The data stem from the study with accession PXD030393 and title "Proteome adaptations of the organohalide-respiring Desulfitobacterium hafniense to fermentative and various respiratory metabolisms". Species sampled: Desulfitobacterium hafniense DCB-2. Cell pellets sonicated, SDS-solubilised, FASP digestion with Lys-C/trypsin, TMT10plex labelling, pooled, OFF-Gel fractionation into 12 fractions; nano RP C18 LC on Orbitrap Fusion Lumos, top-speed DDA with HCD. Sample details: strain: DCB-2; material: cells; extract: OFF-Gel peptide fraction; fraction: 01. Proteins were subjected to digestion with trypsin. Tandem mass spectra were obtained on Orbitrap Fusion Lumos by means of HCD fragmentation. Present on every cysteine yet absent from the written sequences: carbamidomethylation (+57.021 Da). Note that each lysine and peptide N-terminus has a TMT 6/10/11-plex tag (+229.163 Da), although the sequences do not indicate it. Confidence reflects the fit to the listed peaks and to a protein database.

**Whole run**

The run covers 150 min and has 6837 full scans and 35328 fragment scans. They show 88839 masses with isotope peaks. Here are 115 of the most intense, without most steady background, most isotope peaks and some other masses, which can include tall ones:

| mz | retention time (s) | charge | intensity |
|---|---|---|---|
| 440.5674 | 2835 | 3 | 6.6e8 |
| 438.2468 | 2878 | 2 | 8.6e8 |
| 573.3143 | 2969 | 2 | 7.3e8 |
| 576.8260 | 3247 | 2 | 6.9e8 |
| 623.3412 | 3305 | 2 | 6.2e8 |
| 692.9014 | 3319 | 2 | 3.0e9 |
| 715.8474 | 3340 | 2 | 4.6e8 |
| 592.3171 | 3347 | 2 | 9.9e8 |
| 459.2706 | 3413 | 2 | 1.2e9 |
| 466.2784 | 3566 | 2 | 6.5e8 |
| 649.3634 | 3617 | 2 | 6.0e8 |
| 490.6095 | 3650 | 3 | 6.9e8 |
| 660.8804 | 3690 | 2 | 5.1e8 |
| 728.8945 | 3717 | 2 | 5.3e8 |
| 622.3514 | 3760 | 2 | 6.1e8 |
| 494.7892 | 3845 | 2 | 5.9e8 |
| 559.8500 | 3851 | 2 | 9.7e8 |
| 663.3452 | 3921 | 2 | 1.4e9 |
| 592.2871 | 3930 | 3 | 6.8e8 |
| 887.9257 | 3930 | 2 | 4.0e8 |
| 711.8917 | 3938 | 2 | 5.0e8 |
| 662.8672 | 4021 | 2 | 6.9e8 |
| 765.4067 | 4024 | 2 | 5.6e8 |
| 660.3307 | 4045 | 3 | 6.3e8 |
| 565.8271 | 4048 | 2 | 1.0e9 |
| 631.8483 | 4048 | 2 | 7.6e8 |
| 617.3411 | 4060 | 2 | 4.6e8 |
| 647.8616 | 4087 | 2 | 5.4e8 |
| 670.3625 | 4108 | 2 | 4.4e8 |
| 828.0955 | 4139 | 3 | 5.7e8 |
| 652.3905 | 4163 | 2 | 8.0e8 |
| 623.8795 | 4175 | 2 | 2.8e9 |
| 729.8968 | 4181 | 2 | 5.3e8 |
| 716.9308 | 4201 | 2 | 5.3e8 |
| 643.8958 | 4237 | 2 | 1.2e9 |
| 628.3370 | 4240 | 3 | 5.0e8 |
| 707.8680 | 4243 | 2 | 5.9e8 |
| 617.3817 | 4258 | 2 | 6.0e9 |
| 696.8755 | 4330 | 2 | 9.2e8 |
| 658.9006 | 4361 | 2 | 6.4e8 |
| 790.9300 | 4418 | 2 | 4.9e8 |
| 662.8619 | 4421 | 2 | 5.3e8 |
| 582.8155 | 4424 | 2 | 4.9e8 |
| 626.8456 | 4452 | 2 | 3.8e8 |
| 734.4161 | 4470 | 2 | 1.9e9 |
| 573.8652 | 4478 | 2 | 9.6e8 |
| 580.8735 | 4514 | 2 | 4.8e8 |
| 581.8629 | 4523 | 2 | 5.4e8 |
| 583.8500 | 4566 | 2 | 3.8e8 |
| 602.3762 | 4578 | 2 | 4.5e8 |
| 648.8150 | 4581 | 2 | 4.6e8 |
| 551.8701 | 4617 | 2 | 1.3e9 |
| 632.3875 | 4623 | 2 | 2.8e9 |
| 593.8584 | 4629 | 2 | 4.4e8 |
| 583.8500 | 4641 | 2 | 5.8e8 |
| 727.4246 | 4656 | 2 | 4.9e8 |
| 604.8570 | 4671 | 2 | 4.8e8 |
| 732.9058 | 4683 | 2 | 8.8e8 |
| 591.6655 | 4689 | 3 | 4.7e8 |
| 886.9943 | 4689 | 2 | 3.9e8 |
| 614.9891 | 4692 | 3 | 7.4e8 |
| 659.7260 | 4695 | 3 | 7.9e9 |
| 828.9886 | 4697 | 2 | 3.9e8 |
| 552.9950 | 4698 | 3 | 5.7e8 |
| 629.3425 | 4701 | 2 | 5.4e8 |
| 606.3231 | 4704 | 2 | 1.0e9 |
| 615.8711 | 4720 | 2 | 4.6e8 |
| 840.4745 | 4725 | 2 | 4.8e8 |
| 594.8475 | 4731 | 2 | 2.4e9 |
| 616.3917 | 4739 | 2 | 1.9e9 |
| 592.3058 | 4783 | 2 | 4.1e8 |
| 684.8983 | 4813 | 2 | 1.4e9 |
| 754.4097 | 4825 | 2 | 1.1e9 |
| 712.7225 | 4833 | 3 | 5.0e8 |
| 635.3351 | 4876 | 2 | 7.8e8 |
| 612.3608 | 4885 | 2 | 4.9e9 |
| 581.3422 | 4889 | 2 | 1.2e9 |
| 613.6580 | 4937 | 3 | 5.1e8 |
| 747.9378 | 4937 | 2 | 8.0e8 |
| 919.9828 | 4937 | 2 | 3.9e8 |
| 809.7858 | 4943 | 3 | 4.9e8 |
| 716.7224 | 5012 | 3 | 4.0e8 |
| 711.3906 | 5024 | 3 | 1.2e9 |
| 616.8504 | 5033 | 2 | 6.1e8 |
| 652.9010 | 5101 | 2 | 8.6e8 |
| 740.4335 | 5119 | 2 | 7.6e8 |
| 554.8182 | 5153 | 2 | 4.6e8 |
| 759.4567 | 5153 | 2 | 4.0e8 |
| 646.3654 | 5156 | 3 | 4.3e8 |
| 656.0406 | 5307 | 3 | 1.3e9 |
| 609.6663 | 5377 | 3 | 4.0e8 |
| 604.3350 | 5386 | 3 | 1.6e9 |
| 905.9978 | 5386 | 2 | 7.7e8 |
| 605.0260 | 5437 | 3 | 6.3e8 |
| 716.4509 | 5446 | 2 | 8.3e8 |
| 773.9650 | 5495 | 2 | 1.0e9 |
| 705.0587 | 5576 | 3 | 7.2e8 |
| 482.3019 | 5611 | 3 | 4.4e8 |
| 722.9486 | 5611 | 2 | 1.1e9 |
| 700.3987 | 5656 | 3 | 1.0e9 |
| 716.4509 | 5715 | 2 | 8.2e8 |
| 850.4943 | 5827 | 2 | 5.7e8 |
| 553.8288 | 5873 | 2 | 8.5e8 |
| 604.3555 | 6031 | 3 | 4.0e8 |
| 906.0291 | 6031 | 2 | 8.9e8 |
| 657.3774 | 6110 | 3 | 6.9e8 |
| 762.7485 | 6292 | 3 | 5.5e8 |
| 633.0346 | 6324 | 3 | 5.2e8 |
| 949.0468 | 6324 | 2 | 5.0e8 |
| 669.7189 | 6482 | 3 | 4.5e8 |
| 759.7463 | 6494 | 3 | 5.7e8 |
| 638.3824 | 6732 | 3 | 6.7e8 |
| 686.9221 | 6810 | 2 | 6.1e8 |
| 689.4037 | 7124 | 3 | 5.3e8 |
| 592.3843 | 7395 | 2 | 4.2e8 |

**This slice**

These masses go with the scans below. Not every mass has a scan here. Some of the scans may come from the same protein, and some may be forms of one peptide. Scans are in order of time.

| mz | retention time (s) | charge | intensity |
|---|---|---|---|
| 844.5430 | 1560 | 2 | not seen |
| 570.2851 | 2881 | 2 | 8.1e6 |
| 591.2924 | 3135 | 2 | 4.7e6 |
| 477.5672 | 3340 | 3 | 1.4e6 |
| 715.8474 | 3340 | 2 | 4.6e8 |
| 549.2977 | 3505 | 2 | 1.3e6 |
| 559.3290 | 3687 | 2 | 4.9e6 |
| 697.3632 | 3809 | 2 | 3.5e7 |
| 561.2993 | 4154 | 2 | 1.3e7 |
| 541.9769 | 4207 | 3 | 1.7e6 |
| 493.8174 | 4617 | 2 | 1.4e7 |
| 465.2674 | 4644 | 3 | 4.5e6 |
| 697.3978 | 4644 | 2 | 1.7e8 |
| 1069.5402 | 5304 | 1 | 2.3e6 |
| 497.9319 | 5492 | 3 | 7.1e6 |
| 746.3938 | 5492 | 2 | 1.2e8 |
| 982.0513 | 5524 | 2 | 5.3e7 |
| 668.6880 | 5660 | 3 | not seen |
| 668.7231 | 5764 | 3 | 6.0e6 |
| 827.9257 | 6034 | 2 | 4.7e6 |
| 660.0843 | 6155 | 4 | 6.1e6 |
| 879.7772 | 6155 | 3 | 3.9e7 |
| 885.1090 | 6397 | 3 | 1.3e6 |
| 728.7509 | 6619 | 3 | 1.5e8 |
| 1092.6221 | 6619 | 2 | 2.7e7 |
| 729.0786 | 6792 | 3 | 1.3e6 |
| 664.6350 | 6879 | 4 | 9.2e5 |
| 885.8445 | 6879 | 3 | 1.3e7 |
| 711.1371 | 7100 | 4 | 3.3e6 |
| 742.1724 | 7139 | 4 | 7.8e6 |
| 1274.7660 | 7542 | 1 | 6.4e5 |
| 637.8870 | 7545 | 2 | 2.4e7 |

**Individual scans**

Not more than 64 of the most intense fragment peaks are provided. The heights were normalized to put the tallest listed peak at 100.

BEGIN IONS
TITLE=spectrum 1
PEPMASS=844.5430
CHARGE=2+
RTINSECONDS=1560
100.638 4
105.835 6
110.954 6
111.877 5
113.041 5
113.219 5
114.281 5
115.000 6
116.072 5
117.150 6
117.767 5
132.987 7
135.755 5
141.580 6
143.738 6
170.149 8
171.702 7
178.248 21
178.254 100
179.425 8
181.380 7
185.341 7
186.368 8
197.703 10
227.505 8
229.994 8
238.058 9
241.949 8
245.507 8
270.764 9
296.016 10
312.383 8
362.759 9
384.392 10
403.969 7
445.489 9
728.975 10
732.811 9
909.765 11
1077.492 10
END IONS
Assignment: no reliable match

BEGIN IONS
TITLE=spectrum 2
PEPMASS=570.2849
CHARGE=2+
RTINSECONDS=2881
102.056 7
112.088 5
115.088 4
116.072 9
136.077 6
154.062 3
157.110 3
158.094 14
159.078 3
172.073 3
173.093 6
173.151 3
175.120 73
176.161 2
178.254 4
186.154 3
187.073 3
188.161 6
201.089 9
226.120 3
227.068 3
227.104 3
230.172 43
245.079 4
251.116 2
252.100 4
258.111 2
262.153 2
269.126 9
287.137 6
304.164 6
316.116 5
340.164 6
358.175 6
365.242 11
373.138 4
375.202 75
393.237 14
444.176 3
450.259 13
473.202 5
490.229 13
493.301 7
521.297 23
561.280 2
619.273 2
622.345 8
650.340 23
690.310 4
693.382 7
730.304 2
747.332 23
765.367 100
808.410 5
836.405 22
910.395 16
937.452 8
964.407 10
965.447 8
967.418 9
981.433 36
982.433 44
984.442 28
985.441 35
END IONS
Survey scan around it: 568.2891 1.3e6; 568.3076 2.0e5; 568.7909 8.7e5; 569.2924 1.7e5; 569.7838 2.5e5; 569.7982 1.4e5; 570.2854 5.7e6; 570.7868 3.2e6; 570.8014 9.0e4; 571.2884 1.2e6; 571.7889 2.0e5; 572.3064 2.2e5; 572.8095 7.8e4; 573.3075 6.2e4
Assignment: YGAEDAER
Assignment confidence: high
Also possible: none close
Interpreted peaks:
765.367 → b5
375.202 → y3
175.120 → y1
230.172 → intact tag
747.332 → y7
650.340 → b4
521.297 → b3
836.405 → b6
158.094 → y1-17
393.237 → b1
490.229 → y4
450.259 → b2
365.242 → a1
201.089 → internal-AE
965.447 → b7
937.452 → a7
622.345 → a4
493.301 → a3
102.056 → imm. E
358.175 → y3-17
136.077 → imm. Y
287.137 → y2-17
304.164 → y2
173.093 → internal-AE-28
316.116 → internal-AED
473.202 → y4-17
808.410 → a6
112.088 → imm. R-17
690.310 → y6
245.079 → internal-ED
373.138 → internal-GAED
159.078 → internal-DA-28
187.073 → internal-DA
157.110 → y1-18
227.068 → internal-ED-18
730.304 → y7-17
561.280 → precursor-18(2+)
619.273 → y5
258.111 → internal-GAE

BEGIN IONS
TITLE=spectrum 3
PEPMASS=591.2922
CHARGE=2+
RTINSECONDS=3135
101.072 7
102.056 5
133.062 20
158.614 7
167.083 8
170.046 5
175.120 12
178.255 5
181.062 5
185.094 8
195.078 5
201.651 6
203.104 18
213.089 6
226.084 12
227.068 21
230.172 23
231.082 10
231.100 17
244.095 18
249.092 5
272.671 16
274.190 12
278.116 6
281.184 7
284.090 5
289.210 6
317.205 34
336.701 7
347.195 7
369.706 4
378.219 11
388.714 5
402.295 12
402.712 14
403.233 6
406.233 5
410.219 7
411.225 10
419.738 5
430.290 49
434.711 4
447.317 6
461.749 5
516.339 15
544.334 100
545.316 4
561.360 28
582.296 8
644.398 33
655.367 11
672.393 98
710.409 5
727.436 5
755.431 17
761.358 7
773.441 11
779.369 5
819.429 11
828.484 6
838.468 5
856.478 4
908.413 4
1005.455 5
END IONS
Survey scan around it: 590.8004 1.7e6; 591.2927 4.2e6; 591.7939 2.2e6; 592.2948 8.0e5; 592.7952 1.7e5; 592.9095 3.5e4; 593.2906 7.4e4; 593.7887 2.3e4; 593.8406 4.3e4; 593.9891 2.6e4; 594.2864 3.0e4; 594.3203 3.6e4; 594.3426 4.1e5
Assignment: SLNQM[Oxidation]TEN
Assignment confidence: high
Also possible: none close
Interpreted peaks:
544.334 → b3
672.393 → b4
430.290 → b2
317.205 → b1
644.398 → a4
230.172 → intact tag
133.062 → y1
244.095 → y2-18
203.104 → internal-TE-28
231.100 → internal-TE
755.431 → b5-64
516.339 → a3
402.295 → a2
819.429 → b5
655.367 → b4-17
231.082 → internal-M[Oxidation]T-18
101.072 → imm. Q
289.210 → a1
213.089 → internal-TE-18
102.056 → imm. E
249.092 → internal-M[Oxidation]T
856.478 → b6-64

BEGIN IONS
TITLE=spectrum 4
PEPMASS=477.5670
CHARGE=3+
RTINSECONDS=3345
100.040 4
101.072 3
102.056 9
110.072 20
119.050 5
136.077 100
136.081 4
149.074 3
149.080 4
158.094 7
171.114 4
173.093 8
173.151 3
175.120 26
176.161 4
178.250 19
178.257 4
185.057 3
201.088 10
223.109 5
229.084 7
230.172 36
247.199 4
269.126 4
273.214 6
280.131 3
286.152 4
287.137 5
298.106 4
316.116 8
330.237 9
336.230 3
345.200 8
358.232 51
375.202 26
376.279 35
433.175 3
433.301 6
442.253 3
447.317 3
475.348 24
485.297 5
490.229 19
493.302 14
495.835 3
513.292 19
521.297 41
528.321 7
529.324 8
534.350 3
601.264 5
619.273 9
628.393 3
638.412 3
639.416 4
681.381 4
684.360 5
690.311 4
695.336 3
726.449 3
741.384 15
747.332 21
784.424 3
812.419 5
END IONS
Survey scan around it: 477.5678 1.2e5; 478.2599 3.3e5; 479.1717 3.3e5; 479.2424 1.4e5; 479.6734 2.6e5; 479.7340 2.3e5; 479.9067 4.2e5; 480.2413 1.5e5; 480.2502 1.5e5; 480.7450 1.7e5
Compared with scan 2, the neutral mass is about 291.12 Da heavier. Shared peaks include scan 2's y1, y3, y4, y5, y6 and y7. Shifted by that mass: scan 2's b1 to 684.360 (b3 here), b2 to 741.384 (b4 here), b3 to 812.419 (b5 here).
Assignment: QYYGAEDAER
Assignment confidence: high
Also possible: none close
Interpreted peaks:
136.077 → imm. Y
358.232 → b1
521.297 → b2
230.172 → intact tag
175.120 → y1
375.202 → y3
747.332 → y7
490.229 → y4
741.384 → b4
493.302 → a2
201.088 → internal-AE
619.273 → y5
102.056 → imm. E
330.237 → a1
173.093 → internal-AE-28
316.116 → internal-AED
158.094 → y1-17
601.264 → y5-18
812.419 → b5
684.360 → b3
287.137 → y2-17
298.106 → internal-AED-18
690.311 → y6
286.152 → y2-18
784.424 → a5
101.072 → imm. Q

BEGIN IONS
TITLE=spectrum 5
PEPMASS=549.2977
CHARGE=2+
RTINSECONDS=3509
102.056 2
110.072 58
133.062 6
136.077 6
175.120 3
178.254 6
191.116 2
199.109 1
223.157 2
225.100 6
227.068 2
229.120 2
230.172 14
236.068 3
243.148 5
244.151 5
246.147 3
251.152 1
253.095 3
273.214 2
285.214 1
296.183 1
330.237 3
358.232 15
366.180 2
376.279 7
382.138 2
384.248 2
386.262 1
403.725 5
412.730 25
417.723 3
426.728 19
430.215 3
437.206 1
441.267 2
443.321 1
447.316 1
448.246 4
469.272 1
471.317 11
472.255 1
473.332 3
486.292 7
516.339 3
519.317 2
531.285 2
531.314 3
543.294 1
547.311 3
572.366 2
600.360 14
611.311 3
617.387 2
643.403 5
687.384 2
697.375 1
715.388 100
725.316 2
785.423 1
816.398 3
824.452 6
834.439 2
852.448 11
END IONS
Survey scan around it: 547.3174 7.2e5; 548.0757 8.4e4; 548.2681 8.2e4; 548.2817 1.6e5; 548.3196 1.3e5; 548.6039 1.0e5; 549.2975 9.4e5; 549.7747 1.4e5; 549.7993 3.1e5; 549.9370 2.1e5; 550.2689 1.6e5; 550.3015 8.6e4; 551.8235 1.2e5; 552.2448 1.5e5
Assignment: QIEDHIN
Assignment confidence: high
Also possible: none close
Interpreted peaks:
715.388 → b4
110.072 → imm. H
426.728 → b5(2+)
358.232 → b1
230.172 → intact tag
600.360 → b3
471.317 → b2
852.448 → b5
225.100 → internal-DH-28
824.452 → a5
133.062 → y1
246.147 → y2
253.095 → internal-DH
417.723 → b5-18(2+)
330.237 → a1
223.157 → internal-HI-28
572.366 → a3
834.439 → b5-18
229.120 → y2-17
102.056 → imm. E
382.138 → internal-EDH
366.180 → y3-17
443.321 → a2
251.152 → internal-HI
697.375 → b4-18

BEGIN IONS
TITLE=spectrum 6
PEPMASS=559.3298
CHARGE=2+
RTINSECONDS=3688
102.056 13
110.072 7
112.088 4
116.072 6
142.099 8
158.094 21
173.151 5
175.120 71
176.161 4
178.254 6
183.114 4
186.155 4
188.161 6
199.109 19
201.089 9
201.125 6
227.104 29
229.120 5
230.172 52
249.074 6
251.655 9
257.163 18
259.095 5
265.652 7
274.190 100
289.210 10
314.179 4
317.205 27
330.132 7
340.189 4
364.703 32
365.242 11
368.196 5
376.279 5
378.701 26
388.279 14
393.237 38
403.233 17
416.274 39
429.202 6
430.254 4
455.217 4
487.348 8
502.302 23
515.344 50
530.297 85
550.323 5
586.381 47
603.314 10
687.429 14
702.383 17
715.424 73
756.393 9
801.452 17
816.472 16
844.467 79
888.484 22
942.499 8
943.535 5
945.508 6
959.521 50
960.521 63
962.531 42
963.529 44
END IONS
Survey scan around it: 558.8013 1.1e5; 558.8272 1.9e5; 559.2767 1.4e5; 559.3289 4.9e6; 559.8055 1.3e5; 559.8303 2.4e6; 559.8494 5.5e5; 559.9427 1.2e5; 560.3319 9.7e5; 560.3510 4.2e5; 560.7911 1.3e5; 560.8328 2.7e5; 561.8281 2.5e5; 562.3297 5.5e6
Assignment: SVVAEEVR
Assignment confidence: high
Also possible: none close
Interpreted peaks:
274.190 → y2
844.467 → b6
715.424 → b5
175.120 → y1
230.172 → intact tag
515.344 → b3
586.381 → b4
416.274 → b2
317.205 → b1
158.094 → y1-17
257.163 → y2-17
801.452 → y7
702.383 → y6
403.233 → y3
816.472 → a6
388.279 → a2
687.429 → a5
102.056 → imm. E
603.314 → y5
289.210 → a1
201.089 → internal-AE
487.348 → a3
330.132 → internal-AEE
201.125 → internal-EV-28
429.202 → internal-VAEE
229.120 → internal-EV
259.095 → internal-EE
550.323 → precursor-18(2+)
943.535 → b7
112.088 → imm. R-17

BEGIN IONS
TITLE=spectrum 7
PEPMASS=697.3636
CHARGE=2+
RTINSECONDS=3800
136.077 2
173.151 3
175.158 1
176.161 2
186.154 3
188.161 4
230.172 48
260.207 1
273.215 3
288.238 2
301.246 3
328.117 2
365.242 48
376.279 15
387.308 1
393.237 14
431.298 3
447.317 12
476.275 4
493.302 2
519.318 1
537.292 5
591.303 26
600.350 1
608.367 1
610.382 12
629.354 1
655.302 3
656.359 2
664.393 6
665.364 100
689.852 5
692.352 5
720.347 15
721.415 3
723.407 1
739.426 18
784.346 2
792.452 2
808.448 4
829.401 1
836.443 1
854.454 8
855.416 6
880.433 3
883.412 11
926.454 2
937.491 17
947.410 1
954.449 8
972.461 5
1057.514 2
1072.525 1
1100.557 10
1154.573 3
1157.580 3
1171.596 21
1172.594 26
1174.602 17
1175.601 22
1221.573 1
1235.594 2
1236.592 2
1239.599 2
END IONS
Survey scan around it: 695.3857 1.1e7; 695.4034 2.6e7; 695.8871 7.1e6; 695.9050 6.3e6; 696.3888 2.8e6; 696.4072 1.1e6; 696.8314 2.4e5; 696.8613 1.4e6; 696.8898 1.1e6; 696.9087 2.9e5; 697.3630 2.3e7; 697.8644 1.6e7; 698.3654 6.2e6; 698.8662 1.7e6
Assignment: YM[Oxidation]DEYAK
Assignment confidence: high
Also possible: none close
Interpreted peaks:
665.364 → precursor-64(2+)
365.242 → a1
230.172 → intact tag
591.303 → b3-64
739.426 → y4
937.491 → y6-64
720.347 → b4-64
376.279 → y1
393.237 → b1
447.317 → y2
610.382 → y3
883.412 → b5-64
854.454 → y5
954.449 → b6-64
476.275 → b2-64
655.302 → b3
721.415 → y4-18
136.077 → imm. Y
784.346 → b4
947.410 → b5
836.443 → y5-18

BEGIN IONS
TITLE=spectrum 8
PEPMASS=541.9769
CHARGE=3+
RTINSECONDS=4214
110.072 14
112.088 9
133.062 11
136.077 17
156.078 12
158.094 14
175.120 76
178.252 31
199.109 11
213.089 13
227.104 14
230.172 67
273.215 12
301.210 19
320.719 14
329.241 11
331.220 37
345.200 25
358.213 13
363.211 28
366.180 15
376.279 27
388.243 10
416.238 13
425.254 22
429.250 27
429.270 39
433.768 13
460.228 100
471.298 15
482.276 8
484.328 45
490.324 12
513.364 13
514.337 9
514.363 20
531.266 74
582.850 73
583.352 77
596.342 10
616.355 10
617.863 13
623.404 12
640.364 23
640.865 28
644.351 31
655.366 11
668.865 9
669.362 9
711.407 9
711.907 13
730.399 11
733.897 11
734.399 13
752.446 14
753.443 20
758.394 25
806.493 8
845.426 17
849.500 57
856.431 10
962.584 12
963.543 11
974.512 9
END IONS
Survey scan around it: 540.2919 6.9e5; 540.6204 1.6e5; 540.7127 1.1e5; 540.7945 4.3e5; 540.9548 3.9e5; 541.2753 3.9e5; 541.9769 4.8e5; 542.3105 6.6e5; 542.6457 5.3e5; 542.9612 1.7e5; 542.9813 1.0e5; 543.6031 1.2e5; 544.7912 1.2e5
Assignment: DN[Deamidated]ALNPERPVLR
Assignment confidence: high
Also possible: none close
Interpreted peaks:
460.228 → b2
583.352 → y10(2+) iso1
175.120 → y1
531.266 → b3
582.850 → y10(2+)
230.172 → intact tag
849.500 → y7-17
484.328 → y4
644.351 → b4
640.865 → y11(2+) iso1
758.394 → b5
345.200 → b1
640.364 → y11(2+)
425.254 → y7-17(2+)
227.104 → internal-PE
320.719 → y5(2+)
158.094 → y1-17
752.446 → y6-17
433.768 → y7(2+)
623.404 → y5-17
963.543 → y8-17
199.109 → internal-PE-28
730.399 → a5
616.355 → a4
669.362 → b10(2+) iso1
668.865 → b10(2+)
112.088 → imm. R-17
482.276 → y8-17(2+)

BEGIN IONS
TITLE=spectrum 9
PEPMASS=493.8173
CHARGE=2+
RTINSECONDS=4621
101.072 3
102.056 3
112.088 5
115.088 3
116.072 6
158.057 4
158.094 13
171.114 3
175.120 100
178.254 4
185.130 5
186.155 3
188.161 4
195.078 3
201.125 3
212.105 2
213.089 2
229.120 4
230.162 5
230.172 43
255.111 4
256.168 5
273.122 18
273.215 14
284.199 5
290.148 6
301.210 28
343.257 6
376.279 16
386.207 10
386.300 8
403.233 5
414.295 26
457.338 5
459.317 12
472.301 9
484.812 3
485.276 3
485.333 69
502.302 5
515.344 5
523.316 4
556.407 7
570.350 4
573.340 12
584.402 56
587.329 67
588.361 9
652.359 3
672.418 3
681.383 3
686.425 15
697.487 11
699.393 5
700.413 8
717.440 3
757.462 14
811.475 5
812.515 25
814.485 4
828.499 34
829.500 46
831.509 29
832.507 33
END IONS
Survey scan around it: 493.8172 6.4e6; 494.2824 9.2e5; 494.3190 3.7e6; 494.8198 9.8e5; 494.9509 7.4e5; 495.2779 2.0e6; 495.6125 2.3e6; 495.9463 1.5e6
Assignment: AIAVLDR
Assignment confidence: high
Also possible: none close
Interpreted peaks:
175.120 → y1
485.333 → b3
584.402 → b4
230.172 → intact tag
301.210 → b1
414.295 → b2
812.515 → b6
273.122 → y2-17
686.425 → y6
273.215 → a1
158.094 → y1-17
573.340 → y5
697.487 → b5
386.207 → y3-17
386.300 → a2
556.407 → a4
290.148 → y2
185.130 → internal-IA
284.199 → internal-IAV
403.233 → y3
457.338 → a3
112.088 → imm. R-17
502.302 → y4
229.120 → internal-LD
485.276 → y4-17
484.812 → precursor-18(2+)
201.125 → internal-LD-28
171.114 → internal-AV

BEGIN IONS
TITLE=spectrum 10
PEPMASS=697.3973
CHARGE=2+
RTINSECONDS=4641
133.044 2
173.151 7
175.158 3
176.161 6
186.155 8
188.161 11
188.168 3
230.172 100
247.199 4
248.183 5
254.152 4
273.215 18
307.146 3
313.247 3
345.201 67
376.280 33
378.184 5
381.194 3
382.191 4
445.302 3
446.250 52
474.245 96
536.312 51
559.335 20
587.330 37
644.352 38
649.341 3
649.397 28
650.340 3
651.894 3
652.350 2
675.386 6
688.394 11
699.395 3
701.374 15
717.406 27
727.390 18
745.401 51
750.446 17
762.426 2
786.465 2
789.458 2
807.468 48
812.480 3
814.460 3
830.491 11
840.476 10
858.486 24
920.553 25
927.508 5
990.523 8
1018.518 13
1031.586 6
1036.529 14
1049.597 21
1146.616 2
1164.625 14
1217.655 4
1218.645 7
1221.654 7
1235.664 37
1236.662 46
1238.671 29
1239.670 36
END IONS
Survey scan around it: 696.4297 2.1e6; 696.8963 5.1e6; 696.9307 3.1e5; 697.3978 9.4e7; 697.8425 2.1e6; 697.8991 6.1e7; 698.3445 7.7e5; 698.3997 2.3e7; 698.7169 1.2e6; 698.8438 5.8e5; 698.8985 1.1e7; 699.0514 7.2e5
Assignment: DELGTLCK
Assignment confidence: high
Also possible: none close
Interpreted peaks:
230.172 → intact tag
474.245 → b2
345.201 → b1
446.250 → a2
536.312 → y2
745.401 → b5
807.468 → y5
644.352 → b4
587.330 → b3
376.280 → y1
649.397 → y3
717.406 → a5
920.553 → y6
858.486 → b6
1049.597 → y7
559.335 → a3
727.390 → b5-18
750.446 → y4
1018.518 → b7
688.394 → precursor-18(2+)
830.491 → a6
840.476 → b6-18
990.523 → a7
1031.586 → y7-18
133.044 → imm. C(cam)
789.458 → y5-18

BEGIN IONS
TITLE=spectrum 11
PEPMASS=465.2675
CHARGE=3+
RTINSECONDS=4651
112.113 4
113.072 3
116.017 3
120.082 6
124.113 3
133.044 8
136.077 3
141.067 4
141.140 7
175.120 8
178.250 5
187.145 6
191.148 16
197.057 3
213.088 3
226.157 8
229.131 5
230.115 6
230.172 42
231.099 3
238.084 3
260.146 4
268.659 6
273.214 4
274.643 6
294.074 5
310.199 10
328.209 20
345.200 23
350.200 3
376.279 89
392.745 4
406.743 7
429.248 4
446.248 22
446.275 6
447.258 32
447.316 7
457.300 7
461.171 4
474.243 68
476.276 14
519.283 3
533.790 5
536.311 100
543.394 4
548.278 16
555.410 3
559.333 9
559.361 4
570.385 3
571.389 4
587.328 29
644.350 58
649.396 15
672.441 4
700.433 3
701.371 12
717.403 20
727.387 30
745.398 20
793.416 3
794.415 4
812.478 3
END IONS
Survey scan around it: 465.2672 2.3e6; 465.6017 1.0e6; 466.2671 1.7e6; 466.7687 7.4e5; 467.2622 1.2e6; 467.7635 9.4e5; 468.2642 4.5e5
The same neutral mass as scan 10, in a different charge state and at about the same time. Shared peaks include that scan's b1, b2, b3, b4, b5, y1, y2 and y3.
Assignment: DELGTLCK
Assignment confidence: high
Also possible: none close
Interpreted peaks:
536.311 → y2
376.279 → y1
474.243 → b2
644.350 → b4
230.172 → intact tag
727.387 → b5-18
587.328 → b3
345.200 → b1
446.248 → a2
717.403 → a5
745.398 → b5
649.396 → y3
559.333 → a3
133.044 → imm. C(cam)
268.659 → y2(2+)
260.146 → y2-17(2+)
519.283 → y2-17

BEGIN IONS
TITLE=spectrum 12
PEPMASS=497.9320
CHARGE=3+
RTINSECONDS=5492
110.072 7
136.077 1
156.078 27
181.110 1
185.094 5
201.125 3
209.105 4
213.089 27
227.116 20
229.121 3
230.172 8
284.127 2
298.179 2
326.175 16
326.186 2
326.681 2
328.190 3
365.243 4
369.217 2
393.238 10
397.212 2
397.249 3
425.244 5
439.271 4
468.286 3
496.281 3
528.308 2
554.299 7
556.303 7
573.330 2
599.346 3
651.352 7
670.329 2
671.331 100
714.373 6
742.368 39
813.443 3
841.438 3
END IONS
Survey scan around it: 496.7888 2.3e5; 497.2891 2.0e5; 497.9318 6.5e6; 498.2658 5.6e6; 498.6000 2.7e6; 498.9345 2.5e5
Assignment: YYDAVPDIVAH
Assignment confidence: high
Also possible: none close
Interpreted peaks:
671.331 → b3
742.368 → b4
156.078 → y1
213.089 → internal-PD
227.116 → y2
326.175 → internal-PDI
393.238 → b1
230.172 → intact tag
110.072 → imm. H
556.303 → b2
651.352 → y6
554.299 → y5
714.373 → a4
185.094 → internal-PD-28
425.244 → internal-VPDI
439.271 → y4
209.105 → y2-18
365.243 → a1
229.121 → internal-DI
496.281 → internal-PDIVA
201.125 → internal-DI-28
328.190 → internal-DIV
841.438 → b5
813.443 → a5
528.308 → a2
326.186 → y3
136.077 → imm. Y

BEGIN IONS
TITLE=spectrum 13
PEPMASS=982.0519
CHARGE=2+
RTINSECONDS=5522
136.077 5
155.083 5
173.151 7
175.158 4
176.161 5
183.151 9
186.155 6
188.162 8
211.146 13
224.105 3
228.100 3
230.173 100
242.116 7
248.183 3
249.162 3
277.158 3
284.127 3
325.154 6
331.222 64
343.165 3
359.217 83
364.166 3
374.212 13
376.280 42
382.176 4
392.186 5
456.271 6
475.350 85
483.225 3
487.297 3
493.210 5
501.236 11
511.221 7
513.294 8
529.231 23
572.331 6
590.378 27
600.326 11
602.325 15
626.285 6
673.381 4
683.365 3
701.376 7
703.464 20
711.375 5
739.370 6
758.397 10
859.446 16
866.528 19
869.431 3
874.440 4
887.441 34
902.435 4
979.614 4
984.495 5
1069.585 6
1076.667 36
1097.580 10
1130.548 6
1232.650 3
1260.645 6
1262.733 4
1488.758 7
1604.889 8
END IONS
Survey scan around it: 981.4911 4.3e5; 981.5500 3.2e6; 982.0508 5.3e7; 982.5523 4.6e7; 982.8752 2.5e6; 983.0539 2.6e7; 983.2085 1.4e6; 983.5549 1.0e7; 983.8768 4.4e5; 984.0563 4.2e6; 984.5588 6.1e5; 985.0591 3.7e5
Assignment: EPGSTGEPLYLDVK
Assignment confidence: high
Also possible: none close
Interpreted peaks:
230.173 → intact tag
475.350 → y2
359.217 → b1
331.222 → a1
376.280 → y1
1076.667 → y7
887.441 → b7
590.378 → y3
529.231 → internal-PGSTGE
703.464 → y4
866.528 → y5
859.446 → a7
602.325 → internal-PLYLD
374.212 → internal-PLY
211.146 → internal-PL
600.326 → b4
1097.580 → b9
758.397 → b6
183.151 → internal-PL-28
1604.889 → y13
513.294 → b3
701.376 → b5
1488.758 → b12
242.116 → internal-PGS
572.331 → a4
1069.585 → a9
456.271 → b2
1260.645 → b10
136.077 → imm. Y
392.186 → internal-YLD
984.495 → b8
155.083 → internal-PG
1262.733 → y9
979.614 → y6
673.381 → a5
343.165 → internal-PGST
224.105 → internal-PGS-18
869.431 → b7-18
249.162 → internal-LY-28
1232.650 → a10
277.158 → internal-LY
487.297 → internal-PLYL
284.127 → internal-GEP
683.365 → b5-18

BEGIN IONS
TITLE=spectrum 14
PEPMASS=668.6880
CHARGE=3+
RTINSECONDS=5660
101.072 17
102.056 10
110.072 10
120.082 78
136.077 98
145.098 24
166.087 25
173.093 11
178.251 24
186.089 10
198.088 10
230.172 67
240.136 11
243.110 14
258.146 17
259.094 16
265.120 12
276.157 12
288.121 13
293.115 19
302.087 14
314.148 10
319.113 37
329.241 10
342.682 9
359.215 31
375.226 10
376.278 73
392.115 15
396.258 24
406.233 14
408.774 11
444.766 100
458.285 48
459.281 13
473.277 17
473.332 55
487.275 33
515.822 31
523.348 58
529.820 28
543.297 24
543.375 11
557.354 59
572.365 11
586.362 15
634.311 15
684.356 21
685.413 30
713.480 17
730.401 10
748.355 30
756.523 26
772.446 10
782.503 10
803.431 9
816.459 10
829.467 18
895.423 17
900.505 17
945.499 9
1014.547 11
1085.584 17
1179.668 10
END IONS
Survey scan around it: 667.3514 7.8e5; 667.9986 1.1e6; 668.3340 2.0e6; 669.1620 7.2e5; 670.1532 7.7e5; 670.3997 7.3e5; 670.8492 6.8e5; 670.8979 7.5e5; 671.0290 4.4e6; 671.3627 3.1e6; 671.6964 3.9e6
Assignment: EVVQSGANAIQNAQQAF
Assignment confidence: high
Also possible: none close
Interpreted peaks:
120.082 → imm. F
230.172 → intact tag
557.354 → b3
458.285 → b2
359.215 → b1
685.413 → b4
166.087 → y1
829.467 → b6
1085.584 → b9
900.505 → b7
101.072 → imm. Q
243.110 → internal-GAN
1014.547 → b8
772.446 → b5
314.148 → internal-QNA
102.056 → imm. E

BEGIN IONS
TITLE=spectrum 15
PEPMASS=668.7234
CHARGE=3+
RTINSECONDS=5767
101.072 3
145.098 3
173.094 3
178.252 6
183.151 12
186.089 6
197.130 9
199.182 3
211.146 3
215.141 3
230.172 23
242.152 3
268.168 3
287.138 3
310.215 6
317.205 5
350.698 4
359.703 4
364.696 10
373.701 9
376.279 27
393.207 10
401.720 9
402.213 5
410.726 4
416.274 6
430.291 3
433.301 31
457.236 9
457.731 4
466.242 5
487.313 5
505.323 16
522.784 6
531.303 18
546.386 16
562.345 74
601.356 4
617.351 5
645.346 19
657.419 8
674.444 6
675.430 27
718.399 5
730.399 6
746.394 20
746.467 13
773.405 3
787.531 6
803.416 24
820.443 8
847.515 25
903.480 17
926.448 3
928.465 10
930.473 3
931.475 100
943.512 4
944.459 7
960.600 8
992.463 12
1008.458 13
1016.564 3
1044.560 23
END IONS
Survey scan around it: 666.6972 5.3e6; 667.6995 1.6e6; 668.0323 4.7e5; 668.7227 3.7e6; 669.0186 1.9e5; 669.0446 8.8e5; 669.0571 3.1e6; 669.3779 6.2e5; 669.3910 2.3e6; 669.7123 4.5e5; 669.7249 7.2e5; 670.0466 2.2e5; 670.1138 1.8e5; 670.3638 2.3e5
Assignment: SVDNTGQIITALGEK
Assignment confidence: high
Also possible: none close
Interpreted peaks:
931.475 → b7
562.345 → y3
675.430 → y4
376.279 → y1
847.515 → y6
803.416 → b6
1044.560 → b8
230.172 → intact tag
746.394 → b5
645.346 → b4
531.303 → b3
903.480 → a7
505.323 → y2
746.467 → y5
197.130 → internal-IT-18
657.419 → y4-18
960.600 → y7
186.089 → internal-GQ
416.274 → b2
718.399 → a5
617.351 → a4
317.205 → b1
487.313 → y2-18
215.141 → internal-IT
287.138 → internal-TGQ
1016.564 → a8
101.072 → imm. Q
145.098 → internal-TA-28
242.152 → internal-QI
173.094 → internal-TA

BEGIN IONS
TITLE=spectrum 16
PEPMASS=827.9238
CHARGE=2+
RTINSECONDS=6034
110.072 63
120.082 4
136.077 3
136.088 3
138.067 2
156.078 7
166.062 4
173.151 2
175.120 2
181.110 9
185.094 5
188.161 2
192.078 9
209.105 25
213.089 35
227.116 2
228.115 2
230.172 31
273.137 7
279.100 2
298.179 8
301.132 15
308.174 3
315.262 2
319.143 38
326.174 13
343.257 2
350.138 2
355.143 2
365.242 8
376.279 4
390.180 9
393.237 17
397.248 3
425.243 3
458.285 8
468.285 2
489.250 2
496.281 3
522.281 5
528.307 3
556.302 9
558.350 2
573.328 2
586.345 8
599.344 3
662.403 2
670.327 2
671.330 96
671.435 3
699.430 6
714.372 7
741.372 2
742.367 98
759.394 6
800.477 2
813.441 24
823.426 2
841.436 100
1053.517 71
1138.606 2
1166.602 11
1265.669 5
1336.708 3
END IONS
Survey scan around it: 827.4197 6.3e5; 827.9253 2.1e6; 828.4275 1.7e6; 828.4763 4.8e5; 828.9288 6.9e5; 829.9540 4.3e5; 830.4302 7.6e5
Against scan 12, this peptide measures about 163.06 Da heavier. The peaks in common include scan 12's b1, b2, b3, b4 and b5. Moved by the same mass: that scan's y1 to 319.143 (y2 here), y2 to 390.180 (y3 here), y3 to 489.250 (y4 here).
Assignment: YYDAVPDIVAHY
Assignment confidence: high
Also possible: none close
Interpreted peaks:
841.436 → b5
742.367 → b4
671.330 → b3
1053.517 → b7
110.072 → imm. H
319.143 → y2
213.089 → internal-PD
230.172 → intact tag
209.105 → internal-AH
813.441 → a5
393.237 → b1
301.132 → y2-18
326.174 → internal-PDI
1166.602 → b8
181.110 → internal-AH-28
390.180 → y3
556.302 → b2
365.242 → a1
714.372 → a4
185.094 → internal-PD-28
1265.669 → b9
308.174 → internal-VAH
528.307 → a2
425.243 → internal-VPDI
1336.708 → b10
136.077 → imm. Y
496.281 → internal-PDIVA
350.138 → internal-YDA
1138.606 → a8
489.250 → y4
279.100 → internal-YD
823.426 → b5-18

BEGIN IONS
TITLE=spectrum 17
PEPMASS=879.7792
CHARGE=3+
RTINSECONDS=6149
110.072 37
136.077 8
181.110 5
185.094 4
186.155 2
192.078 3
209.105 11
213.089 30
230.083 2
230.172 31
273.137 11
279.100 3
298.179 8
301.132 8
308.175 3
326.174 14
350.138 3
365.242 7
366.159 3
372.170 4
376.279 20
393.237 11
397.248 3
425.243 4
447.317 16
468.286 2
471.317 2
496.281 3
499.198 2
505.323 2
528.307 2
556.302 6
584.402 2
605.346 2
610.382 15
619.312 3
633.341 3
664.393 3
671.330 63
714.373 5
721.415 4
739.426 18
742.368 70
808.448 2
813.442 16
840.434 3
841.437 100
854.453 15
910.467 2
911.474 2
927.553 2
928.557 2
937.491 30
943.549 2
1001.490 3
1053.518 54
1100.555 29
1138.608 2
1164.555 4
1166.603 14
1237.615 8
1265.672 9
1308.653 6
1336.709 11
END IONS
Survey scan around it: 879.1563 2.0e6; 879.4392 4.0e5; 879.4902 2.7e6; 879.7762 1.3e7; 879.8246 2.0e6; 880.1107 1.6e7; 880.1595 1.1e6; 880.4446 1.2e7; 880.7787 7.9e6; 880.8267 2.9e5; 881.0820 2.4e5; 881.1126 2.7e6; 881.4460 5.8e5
Against scan 7, this peptide measures about 1243.60 Da heavier. Shared peaks include that scan's b1, y1, y2, y3, y4 and y5.
Assignment: YYDAVPDIVAHYM[Oxidation]DEYAK
Assignment confidence: high
Also possible: none close
Interpreted peaks:
841.437 → b5
742.368 → b4
671.330 → b3
1053.518 → b7
110.072 → imm. H
230.172 → intact tag
937.491 → y6-64
213.089 → internal-PD
1100.555 → y7-64
376.279 → y1
739.426 → y4
447.317 → y2
813.442 → a5
854.453 → y5
610.382 → y3
1166.603 → b8
326.174 → internal-PDI
393.237 → b1
1336.709 → b10
273.137 → internal-HY-28
209.105 → internal-AH
1265.672 → b9
301.132 → internal-HY
136.077 → imm. Y
1237.615 → y8-64
365.242 → a1
556.302 → b2
1308.653 → y9-64
181.110 → internal-AH-28
714.373 → a4
372.170 → internal-AHY
721.415 → y4-18
1164.555 → y7
425.243 → internal-VPDI
185.094 → internal-PD-28
1001.490 → y6
633.341 → internal-PDIVAH
350.138 → internal-YDA
308.175 → internal-VAH
496.281 → internal-PDIVA
279.100 → internal-YD
528.307 → a2
1138.608 → a8

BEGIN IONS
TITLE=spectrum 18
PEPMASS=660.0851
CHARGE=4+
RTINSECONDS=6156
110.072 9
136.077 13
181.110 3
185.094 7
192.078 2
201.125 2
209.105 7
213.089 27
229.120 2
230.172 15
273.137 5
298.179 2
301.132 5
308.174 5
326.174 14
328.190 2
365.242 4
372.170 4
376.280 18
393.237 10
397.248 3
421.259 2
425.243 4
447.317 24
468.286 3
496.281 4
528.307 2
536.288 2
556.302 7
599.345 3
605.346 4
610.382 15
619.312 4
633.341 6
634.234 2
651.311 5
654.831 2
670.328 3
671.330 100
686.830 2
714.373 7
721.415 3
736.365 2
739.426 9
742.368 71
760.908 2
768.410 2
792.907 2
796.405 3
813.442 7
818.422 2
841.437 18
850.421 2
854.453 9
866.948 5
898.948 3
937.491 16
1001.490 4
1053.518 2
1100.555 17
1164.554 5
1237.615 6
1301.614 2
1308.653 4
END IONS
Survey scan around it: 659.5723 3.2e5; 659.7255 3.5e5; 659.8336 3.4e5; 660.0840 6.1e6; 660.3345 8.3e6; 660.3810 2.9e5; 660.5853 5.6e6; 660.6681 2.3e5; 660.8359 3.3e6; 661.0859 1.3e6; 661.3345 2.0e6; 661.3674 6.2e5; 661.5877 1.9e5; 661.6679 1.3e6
The same neutral mass as scan 17, in a different charge state and at about the same time. Shared peaks include scan 17's b7, y1, y2, y3, y4, y5, y6 and y7.
Assignment: YYDAVPDIVAHYM[Oxidation]DEYAK
Assignment confidence: high
Also possible: none close
Interpreted peaks:
671.330 → b3
742.368 → b4
213.089 → internal-PD
447.317 → y2
376.280 → y1
841.437 → b5
1100.555 → y7-64
937.491 → y6-64
230.172 → intact tag
610.382 → y3
326.174 → internal-PDI
136.077 → imm. Y
393.237 → b1
854.453 → y5
110.072 → imm. H
739.426 → y4
185.094 → internal-PD-28
209.105 → internal-AH
556.302 → b2
714.373 → a4
813.442 → a5
633.341 → internal-PDIVAH
1237.615 → y8-64
866.948 → y13-64(2+)
651.311 → y8(2+)
1164.554 → y7
308.174 → internal-VAH
273.137 → internal-HY-28
301.132 → internal-HY
496.281 → internal-PDIVA
1001.490 → y6
619.312 → y8-64(2+)
365.242 → a1
425.243 → internal-VPDI
372.170 → internal-AHY
1308.653 → y9-64
721.415 → y4-18
898.948 → y13(2+)
181.110 → internal-AH-28
850.421 → y12(2+)
201.125 → internal-DI-28
229.120 → internal-DI
686.830 → y9(2+)
1053.518 → b7
818.422 → y12-64(2+)
1301.614 → y8
328.190 → internal-DIV
421.259 → internal-IVAH
792.907 → y11(2+)
760.908 → y11-64(2+)
654.831 → y9-64(2+)
528.307 → a2
736.365 → y10(2+)

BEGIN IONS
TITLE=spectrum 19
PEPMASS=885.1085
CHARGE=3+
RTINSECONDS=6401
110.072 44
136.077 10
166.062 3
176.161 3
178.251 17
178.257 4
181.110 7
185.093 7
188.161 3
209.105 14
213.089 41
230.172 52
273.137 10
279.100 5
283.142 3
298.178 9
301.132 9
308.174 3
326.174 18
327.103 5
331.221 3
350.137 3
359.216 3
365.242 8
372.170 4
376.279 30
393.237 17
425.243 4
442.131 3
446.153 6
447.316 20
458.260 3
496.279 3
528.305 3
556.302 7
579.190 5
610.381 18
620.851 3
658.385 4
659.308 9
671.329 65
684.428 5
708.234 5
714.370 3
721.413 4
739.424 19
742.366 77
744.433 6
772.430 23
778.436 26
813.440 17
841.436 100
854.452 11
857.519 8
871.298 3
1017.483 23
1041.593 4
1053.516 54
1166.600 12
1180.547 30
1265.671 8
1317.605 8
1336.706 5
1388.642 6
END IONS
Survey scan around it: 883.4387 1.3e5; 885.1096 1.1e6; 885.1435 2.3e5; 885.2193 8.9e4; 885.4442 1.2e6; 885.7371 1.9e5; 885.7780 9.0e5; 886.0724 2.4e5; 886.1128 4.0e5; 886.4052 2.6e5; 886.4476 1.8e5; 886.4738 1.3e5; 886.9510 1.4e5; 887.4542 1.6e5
Compared with scan 17, this peptide measures about 15.99 Da heavier. The peaks in common include that scan's b8, b9, b10, y1, y2, y3, y4 and y5. Shifted by that mass: scan 17's y6 to 1017.483, y7 to 1180.547.
Assignment: YYDAVPDIVAHYM[Dioxidation]DEYAK
Assignment confidence: fairly high
Also possible: none close
Interpreted peaks:
841.436 → b5
742.366 → b4
671.329 → b3
1053.516 → b7
230.172 → intact tag
110.072 → imm. H
213.089 → internal-PD
376.279 → y1
1180.547 → y7
1017.483 → y6
447.316 → y2
739.424 → y4
610.381 → y3
326.174 → internal-PDI
813.440 → a5
393.237 → b1
209.105 → internal-AH
1166.600 → b8
854.452 → y5
273.137 → internal-HY-28
136.077 → imm. Y
659.308 → y8(2+)
301.132 → internal-HY
1265.671 → b9
365.242 → a1
1317.605 → y8
556.302 → b2
181.110 → internal-AH-28
185.093 → internal-PD-28
1388.642 → y9
579.190 → internal-HYM[Dioxidation]D
1336.706 → b10
279.100 → internal-YD
327.103 → internal-YM[Dioxidation]
372.170 → internal-AHY
721.413 → y4-18
425.243 → internal-VPDI
350.137 → internal-YDA
442.131 → internal-YM[Dioxidation]D
528.305 → a2
308.174 → internal-VAH
496.279 → internal-PDIVA
714.370 → a4

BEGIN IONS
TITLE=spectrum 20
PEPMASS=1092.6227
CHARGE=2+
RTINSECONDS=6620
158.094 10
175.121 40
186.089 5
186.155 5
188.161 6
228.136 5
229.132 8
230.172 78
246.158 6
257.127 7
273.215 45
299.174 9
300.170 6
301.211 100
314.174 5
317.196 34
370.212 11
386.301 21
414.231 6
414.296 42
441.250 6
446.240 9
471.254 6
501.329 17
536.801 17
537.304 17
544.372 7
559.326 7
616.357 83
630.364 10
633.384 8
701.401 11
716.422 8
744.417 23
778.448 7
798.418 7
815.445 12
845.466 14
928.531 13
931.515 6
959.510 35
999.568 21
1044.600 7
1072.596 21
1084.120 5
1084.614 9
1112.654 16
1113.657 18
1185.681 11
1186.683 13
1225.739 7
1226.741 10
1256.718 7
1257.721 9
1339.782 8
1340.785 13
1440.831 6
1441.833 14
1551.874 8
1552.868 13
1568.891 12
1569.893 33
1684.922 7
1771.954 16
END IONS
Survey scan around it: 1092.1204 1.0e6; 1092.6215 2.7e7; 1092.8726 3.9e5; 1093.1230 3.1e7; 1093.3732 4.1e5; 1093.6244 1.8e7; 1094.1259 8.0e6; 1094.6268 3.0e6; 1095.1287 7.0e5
Assignment: AISDQTNLLALNAAIEAAR
Assignment confidence: high
Also possible: none close
Interpreted peaks:
301.211 → b1
616.357 → b4
230.172 → intact tag
273.215 → a1
414.296 → b2
175.121 → y1
959.510 → b7
317.196 → y3
744.417 → b5
999.568 → y10
1072.596 → b8
386.301 → a2
1113.657 → y11 iso1
501.329 → b3
1112.654 → y11
845.466 → b6
928.531 → y9
1186.683 → b9 iso1
1552.868 → y15-17 iso1
815.445 → y8
1568.891 → y15
701.401 → y7
1185.681 → b9
370.212 → internal-ALNA
158.094 → y1-17
1226.741 → y12 iso1
630.364 → y6
299.174 → internal-ALN
446.240 → y4
1257.721 → b10 iso1
1084.614 → precursor-17(2+) iso1
1551.874 → y15-17
716.422 → a5
1339.782 → y13
229.132 → y2-17
798.418 → y8-17
1256.718 → b10
1225.739 → y12
559.326 → y5
257.127 → internal-NAA
1044.600 → a8
1440.831 → y14
300.170 → y3-17
246.158 → y2
931.515 → a7
1084.120 → precursor-17(2+)
228.136 → internal-NL
186.089 → internal-NA
314.174 → internal-AIE

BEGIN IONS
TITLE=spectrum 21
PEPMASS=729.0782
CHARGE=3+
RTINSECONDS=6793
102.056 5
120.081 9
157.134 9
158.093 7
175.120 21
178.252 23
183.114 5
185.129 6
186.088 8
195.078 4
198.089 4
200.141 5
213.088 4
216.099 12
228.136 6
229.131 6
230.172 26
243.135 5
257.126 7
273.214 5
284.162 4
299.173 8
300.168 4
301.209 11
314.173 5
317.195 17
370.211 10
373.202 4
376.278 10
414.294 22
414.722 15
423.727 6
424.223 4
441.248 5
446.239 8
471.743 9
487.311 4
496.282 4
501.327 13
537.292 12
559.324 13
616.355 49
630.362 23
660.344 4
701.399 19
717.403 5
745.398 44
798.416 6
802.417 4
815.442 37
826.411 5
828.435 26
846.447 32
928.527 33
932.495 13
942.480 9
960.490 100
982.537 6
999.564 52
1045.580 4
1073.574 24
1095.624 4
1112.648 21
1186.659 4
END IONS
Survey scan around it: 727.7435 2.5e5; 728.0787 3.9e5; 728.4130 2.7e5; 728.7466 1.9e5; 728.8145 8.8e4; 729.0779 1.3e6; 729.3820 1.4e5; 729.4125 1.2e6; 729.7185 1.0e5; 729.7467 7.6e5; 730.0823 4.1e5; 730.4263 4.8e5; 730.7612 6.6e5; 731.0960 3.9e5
Relative to scan 20, this peptide measures about 0.98 Da heavier. Recurring here: that scan's y4, y5, y6, y7, y8, y9, y10 and y11. Shifted by that mass: that scan's b5 to 745.398, b6 to 846.447, b7 to 960.490, b8 to 1073.574, b9 to 1186.659.
Assignment: AISDQ[Deamidated]TNLLALNAAIEAAR
Assignment confidence: high
Also possible: none close
Interpreted peaks:
960.490 → b7
999.564 → y10
616.355 → b4
745.398 → b5
815.442 → y8
928.527 → y9
846.447 → b6
230.172 → intact tag
828.435 → b6-18
1073.574 → b8
630.362 → y6
414.294 → b2
1112.648 → y11
175.120 → y1
701.399 → y7
317.195 → y3
501.327 → b3
932.495 → a7
559.324 → y5
216.099 → internal-TN
301.209 → b1
370.211 → internal-ALNA
157.134 → internal-LA-28
942.480 → b7-18
446.239 → y4
299.173 → internal-ALN
186.088 → internal-NA
158.093 → y1-17
257.126 → internal-NAA
798.416 → y8-17
982.537 → y10-17
229.131 → y2-17
228.136 → internal-NL
185.129 → internal-LA
273.214 → a1
102.056 → imm. E
200.141 → internal-NL-28
243.135 → internal-IE
717.403 → a5
314.173 → internal-AIE
1045.580 → a8
300.168 → y3-17
1186.659 → b9
198.089 → internal-TN-18
1095.624 → y11-17

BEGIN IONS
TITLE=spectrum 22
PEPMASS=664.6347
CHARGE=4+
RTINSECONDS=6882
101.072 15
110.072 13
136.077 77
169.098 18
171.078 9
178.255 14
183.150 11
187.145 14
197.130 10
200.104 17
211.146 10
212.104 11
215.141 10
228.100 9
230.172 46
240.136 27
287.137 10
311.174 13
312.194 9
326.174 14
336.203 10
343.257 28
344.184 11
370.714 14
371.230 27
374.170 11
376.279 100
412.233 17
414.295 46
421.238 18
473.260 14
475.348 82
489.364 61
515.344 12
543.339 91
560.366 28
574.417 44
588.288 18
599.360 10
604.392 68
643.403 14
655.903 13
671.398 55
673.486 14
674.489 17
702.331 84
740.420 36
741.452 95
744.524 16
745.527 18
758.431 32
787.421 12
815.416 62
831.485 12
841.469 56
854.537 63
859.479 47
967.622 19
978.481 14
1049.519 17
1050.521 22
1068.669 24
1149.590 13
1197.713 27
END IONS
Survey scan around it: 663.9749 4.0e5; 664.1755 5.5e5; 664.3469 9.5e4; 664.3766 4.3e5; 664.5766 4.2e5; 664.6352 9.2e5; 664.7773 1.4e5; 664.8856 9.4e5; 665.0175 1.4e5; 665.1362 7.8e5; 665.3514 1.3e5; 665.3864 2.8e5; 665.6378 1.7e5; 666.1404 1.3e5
Assignment: LAEQSTLSSAQIETIIHDIK
Assignment confidence: high
Also possible: none close
Interpreted peaks:
376.279 → y1
741.452 → y4
543.339 → b3
604.392 → y3
854.537 → y5
489.364 → y2
841.469 → b6-18
671.398 → b4
859.479 → b6
230.172 → intact tag
414.295 → b2
740.420 → b5-18
758.431 → b5
343.257 → b1
371.230 → y4(2+)
1197.713 → y8
1068.669 → y7
967.622 → y6
200.104 → internal-AQ
101.072 → imm. Q
187.145 → internal-TL-28
326.174 → internal-IET-18
643.403 → a4
655.903 → y9(2+)
110.072 → imm. H
831.485 → a6
515.344 → a3
344.184 → internal-IET
374.170 → internal-SSAQ
287.137 → internal-SAQ
599.360 → y8(2+)
197.130 → internal-TL-18
215.141 → internal-TL

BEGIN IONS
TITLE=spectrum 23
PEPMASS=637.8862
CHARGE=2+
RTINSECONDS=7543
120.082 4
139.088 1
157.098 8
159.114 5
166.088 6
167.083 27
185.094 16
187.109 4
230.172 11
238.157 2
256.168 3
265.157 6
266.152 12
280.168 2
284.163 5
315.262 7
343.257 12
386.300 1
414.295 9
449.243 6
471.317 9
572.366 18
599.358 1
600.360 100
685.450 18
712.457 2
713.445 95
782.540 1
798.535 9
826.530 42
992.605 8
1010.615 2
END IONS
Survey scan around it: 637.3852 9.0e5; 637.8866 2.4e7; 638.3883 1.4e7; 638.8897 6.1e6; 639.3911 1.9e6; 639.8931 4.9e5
Assignment: IAGELLPSVF
Assignment confidence: high
Also possible: none close
Interpreted peaks:
600.360 → b4
713.445 → b5
826.530 → b6
167.083 → internal-PS-18
572.366 → a4
685.450 → a5
185.094 → internal-PS
343.257 → b1
266.152 → internal-PSV-18
230.172 → intact tag
471.317 → b3
414.295 → b2
798.535 → a6
157.098 → internal-PS-28
992.605 → b8-18
315.262 → a1
265.157 → y2
166.088 → y1
449.243 → y4
159.114 → internal-SV-28
284.163 → internal-PSV
120.082 → imm. F
187.109 → internal-SV
1010.615 → b8
386.300 → a2

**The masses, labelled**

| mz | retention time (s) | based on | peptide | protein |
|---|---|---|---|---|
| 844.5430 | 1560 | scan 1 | not assigned | - |
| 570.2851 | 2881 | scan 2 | YGAEDAER | Pyruvate:ferredoxin oxidoreductase (B8FY18) |
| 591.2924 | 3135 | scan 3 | SLNQM[Oxidation]TEN | Methyl-accepting chemotaxis sensory transducer (B8FVG5) |
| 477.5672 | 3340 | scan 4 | QYYGAEDAER | Pyruvate:ferredoxin oxidoreductase (B8FY18) |
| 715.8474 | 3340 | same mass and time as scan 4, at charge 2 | QYYGAEDAER | Pyruvate:ferredoxin oxidoreductase (B8FY18) |
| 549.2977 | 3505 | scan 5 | QIEDHIN | Methyl-accepting chemotaxis sensory transducer (B8FVG5) |
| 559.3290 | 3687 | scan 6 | SVVAEEVR | Methyl-accepting chemotaxis sensory transducer (B8FVG5) |
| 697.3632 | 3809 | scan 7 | YM[Oxidation]DEYAK | Pyruvate:ferredoxin oxidoreductase (B8FY18) |
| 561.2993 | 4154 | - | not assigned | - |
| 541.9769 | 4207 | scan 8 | DN[Deamidated]ALNPERPVLR | Pyruvate:ferredoxin oxidoreductase (B8FY18) |
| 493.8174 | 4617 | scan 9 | AIAVLDR | Pyruvate:ferredoxin oxidoreductase (B8FY18) |
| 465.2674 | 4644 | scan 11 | DELGTLCK | Methyl-accepting chemotaxis sensory transducer (B8FVG5) |
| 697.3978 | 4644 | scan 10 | DELGTLCK | Methyl-accepting chemotaxis sensory transducer (B8FVG5) |
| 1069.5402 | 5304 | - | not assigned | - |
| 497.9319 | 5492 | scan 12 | YYDAVPDIVAH | Pyruvate:ferredoxin oxidoreductase (B8FY18) |
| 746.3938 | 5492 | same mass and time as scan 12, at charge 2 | YYDAVPDIVAH | Pyruvate:ferredoxin oxidoreductase (B8FY18) |
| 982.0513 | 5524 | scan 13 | EPGSTGEPLYLDVK | Pyruvate:ferredoxin oxidoreductase (B8FY18) |
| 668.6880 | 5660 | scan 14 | EVVQSGANAIQNAQQAF | Methyl-accepting chemotaxis sensory transducer (B8FVG5) |
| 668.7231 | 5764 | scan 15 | SVDNTGQIITALGEK | Methyl-accepting chemotaxis sensory transducer (B8FVG5) |
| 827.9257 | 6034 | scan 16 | YYDAVPDIVAHY | Pyruvate:ferredoxin oxidoreductase (B8FY18) |
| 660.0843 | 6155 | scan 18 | YYDAVPDIVAHYM[Oxidation]DEYAK | Pyruvate:ferredoxin oxidoreductase (B8FY18) |
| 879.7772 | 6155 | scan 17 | YYDAVPDIVAHYM[Oxidation]DEYAK | Pyruvate:ferredoxin oxidoreductase (B8FY18) |
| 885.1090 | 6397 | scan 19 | YYDAVPDIVAHYM[Dioxidation]DEYAK | Pyruvate:ferredoxin oxidoreductase (B8FY18) |
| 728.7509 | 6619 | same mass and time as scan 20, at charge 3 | AISDQTNLLALNAAIEAAR | Methyl-accepting chemotaxis sensory transducer (B8FVG5) |
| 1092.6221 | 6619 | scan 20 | AISDQTNLLALNAAIEAAR | Methyl-accepting chemotaxis sensory transducer (B8FVG5) |
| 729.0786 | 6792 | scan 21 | AISDQ[Deamidated]TNLLALNAAIEAAR | Methyl-accepting chemotaxis sensory transducer (B8FVG5) |
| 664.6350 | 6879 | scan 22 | LAEQSTLSSAQIETIIHDIK | Methyl-accepting chemotaxis sensory transducer (B8FVG5) |
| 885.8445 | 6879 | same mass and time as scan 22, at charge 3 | LAEQSTLSSAQIETIIHDIK | Methyl-accepting chemotaxis sensory transducer (B8FVG5) |
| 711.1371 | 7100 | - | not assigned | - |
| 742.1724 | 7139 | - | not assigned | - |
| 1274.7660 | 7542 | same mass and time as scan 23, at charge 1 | IAGELLPSVF | Pyruvate:ferredoxin oxidoreductase (B8FY18) |
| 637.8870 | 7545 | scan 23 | IAGELLPSVF | Pyruvate:ferredoxin oxidoreductase (B8FY18) |

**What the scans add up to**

- Scans 2, 4, 7, 8, 9, 12, 13, 16, 17, 18, 19 and 23: 10 peptides of Pyruvate:ferredoxin oxidoreductase (Dhaf_0054, B8FY18). These scans cover residues 99-108, 204-215, 234-251, 261-270, 322-328 and 331-344 of its 1176 residues.
- Scans 3, 5, 6, 10, 11, 14, 15, 20, 21 and 22: 8 peptides of Methyl-accepting chemotaxis sensory transducer (Dhaf_4362, B8FVG5). These scans cover residues 118-133, 203-209, 242-256, 269-287, 296-303, 305-324 and 339-355 of its 445 residues.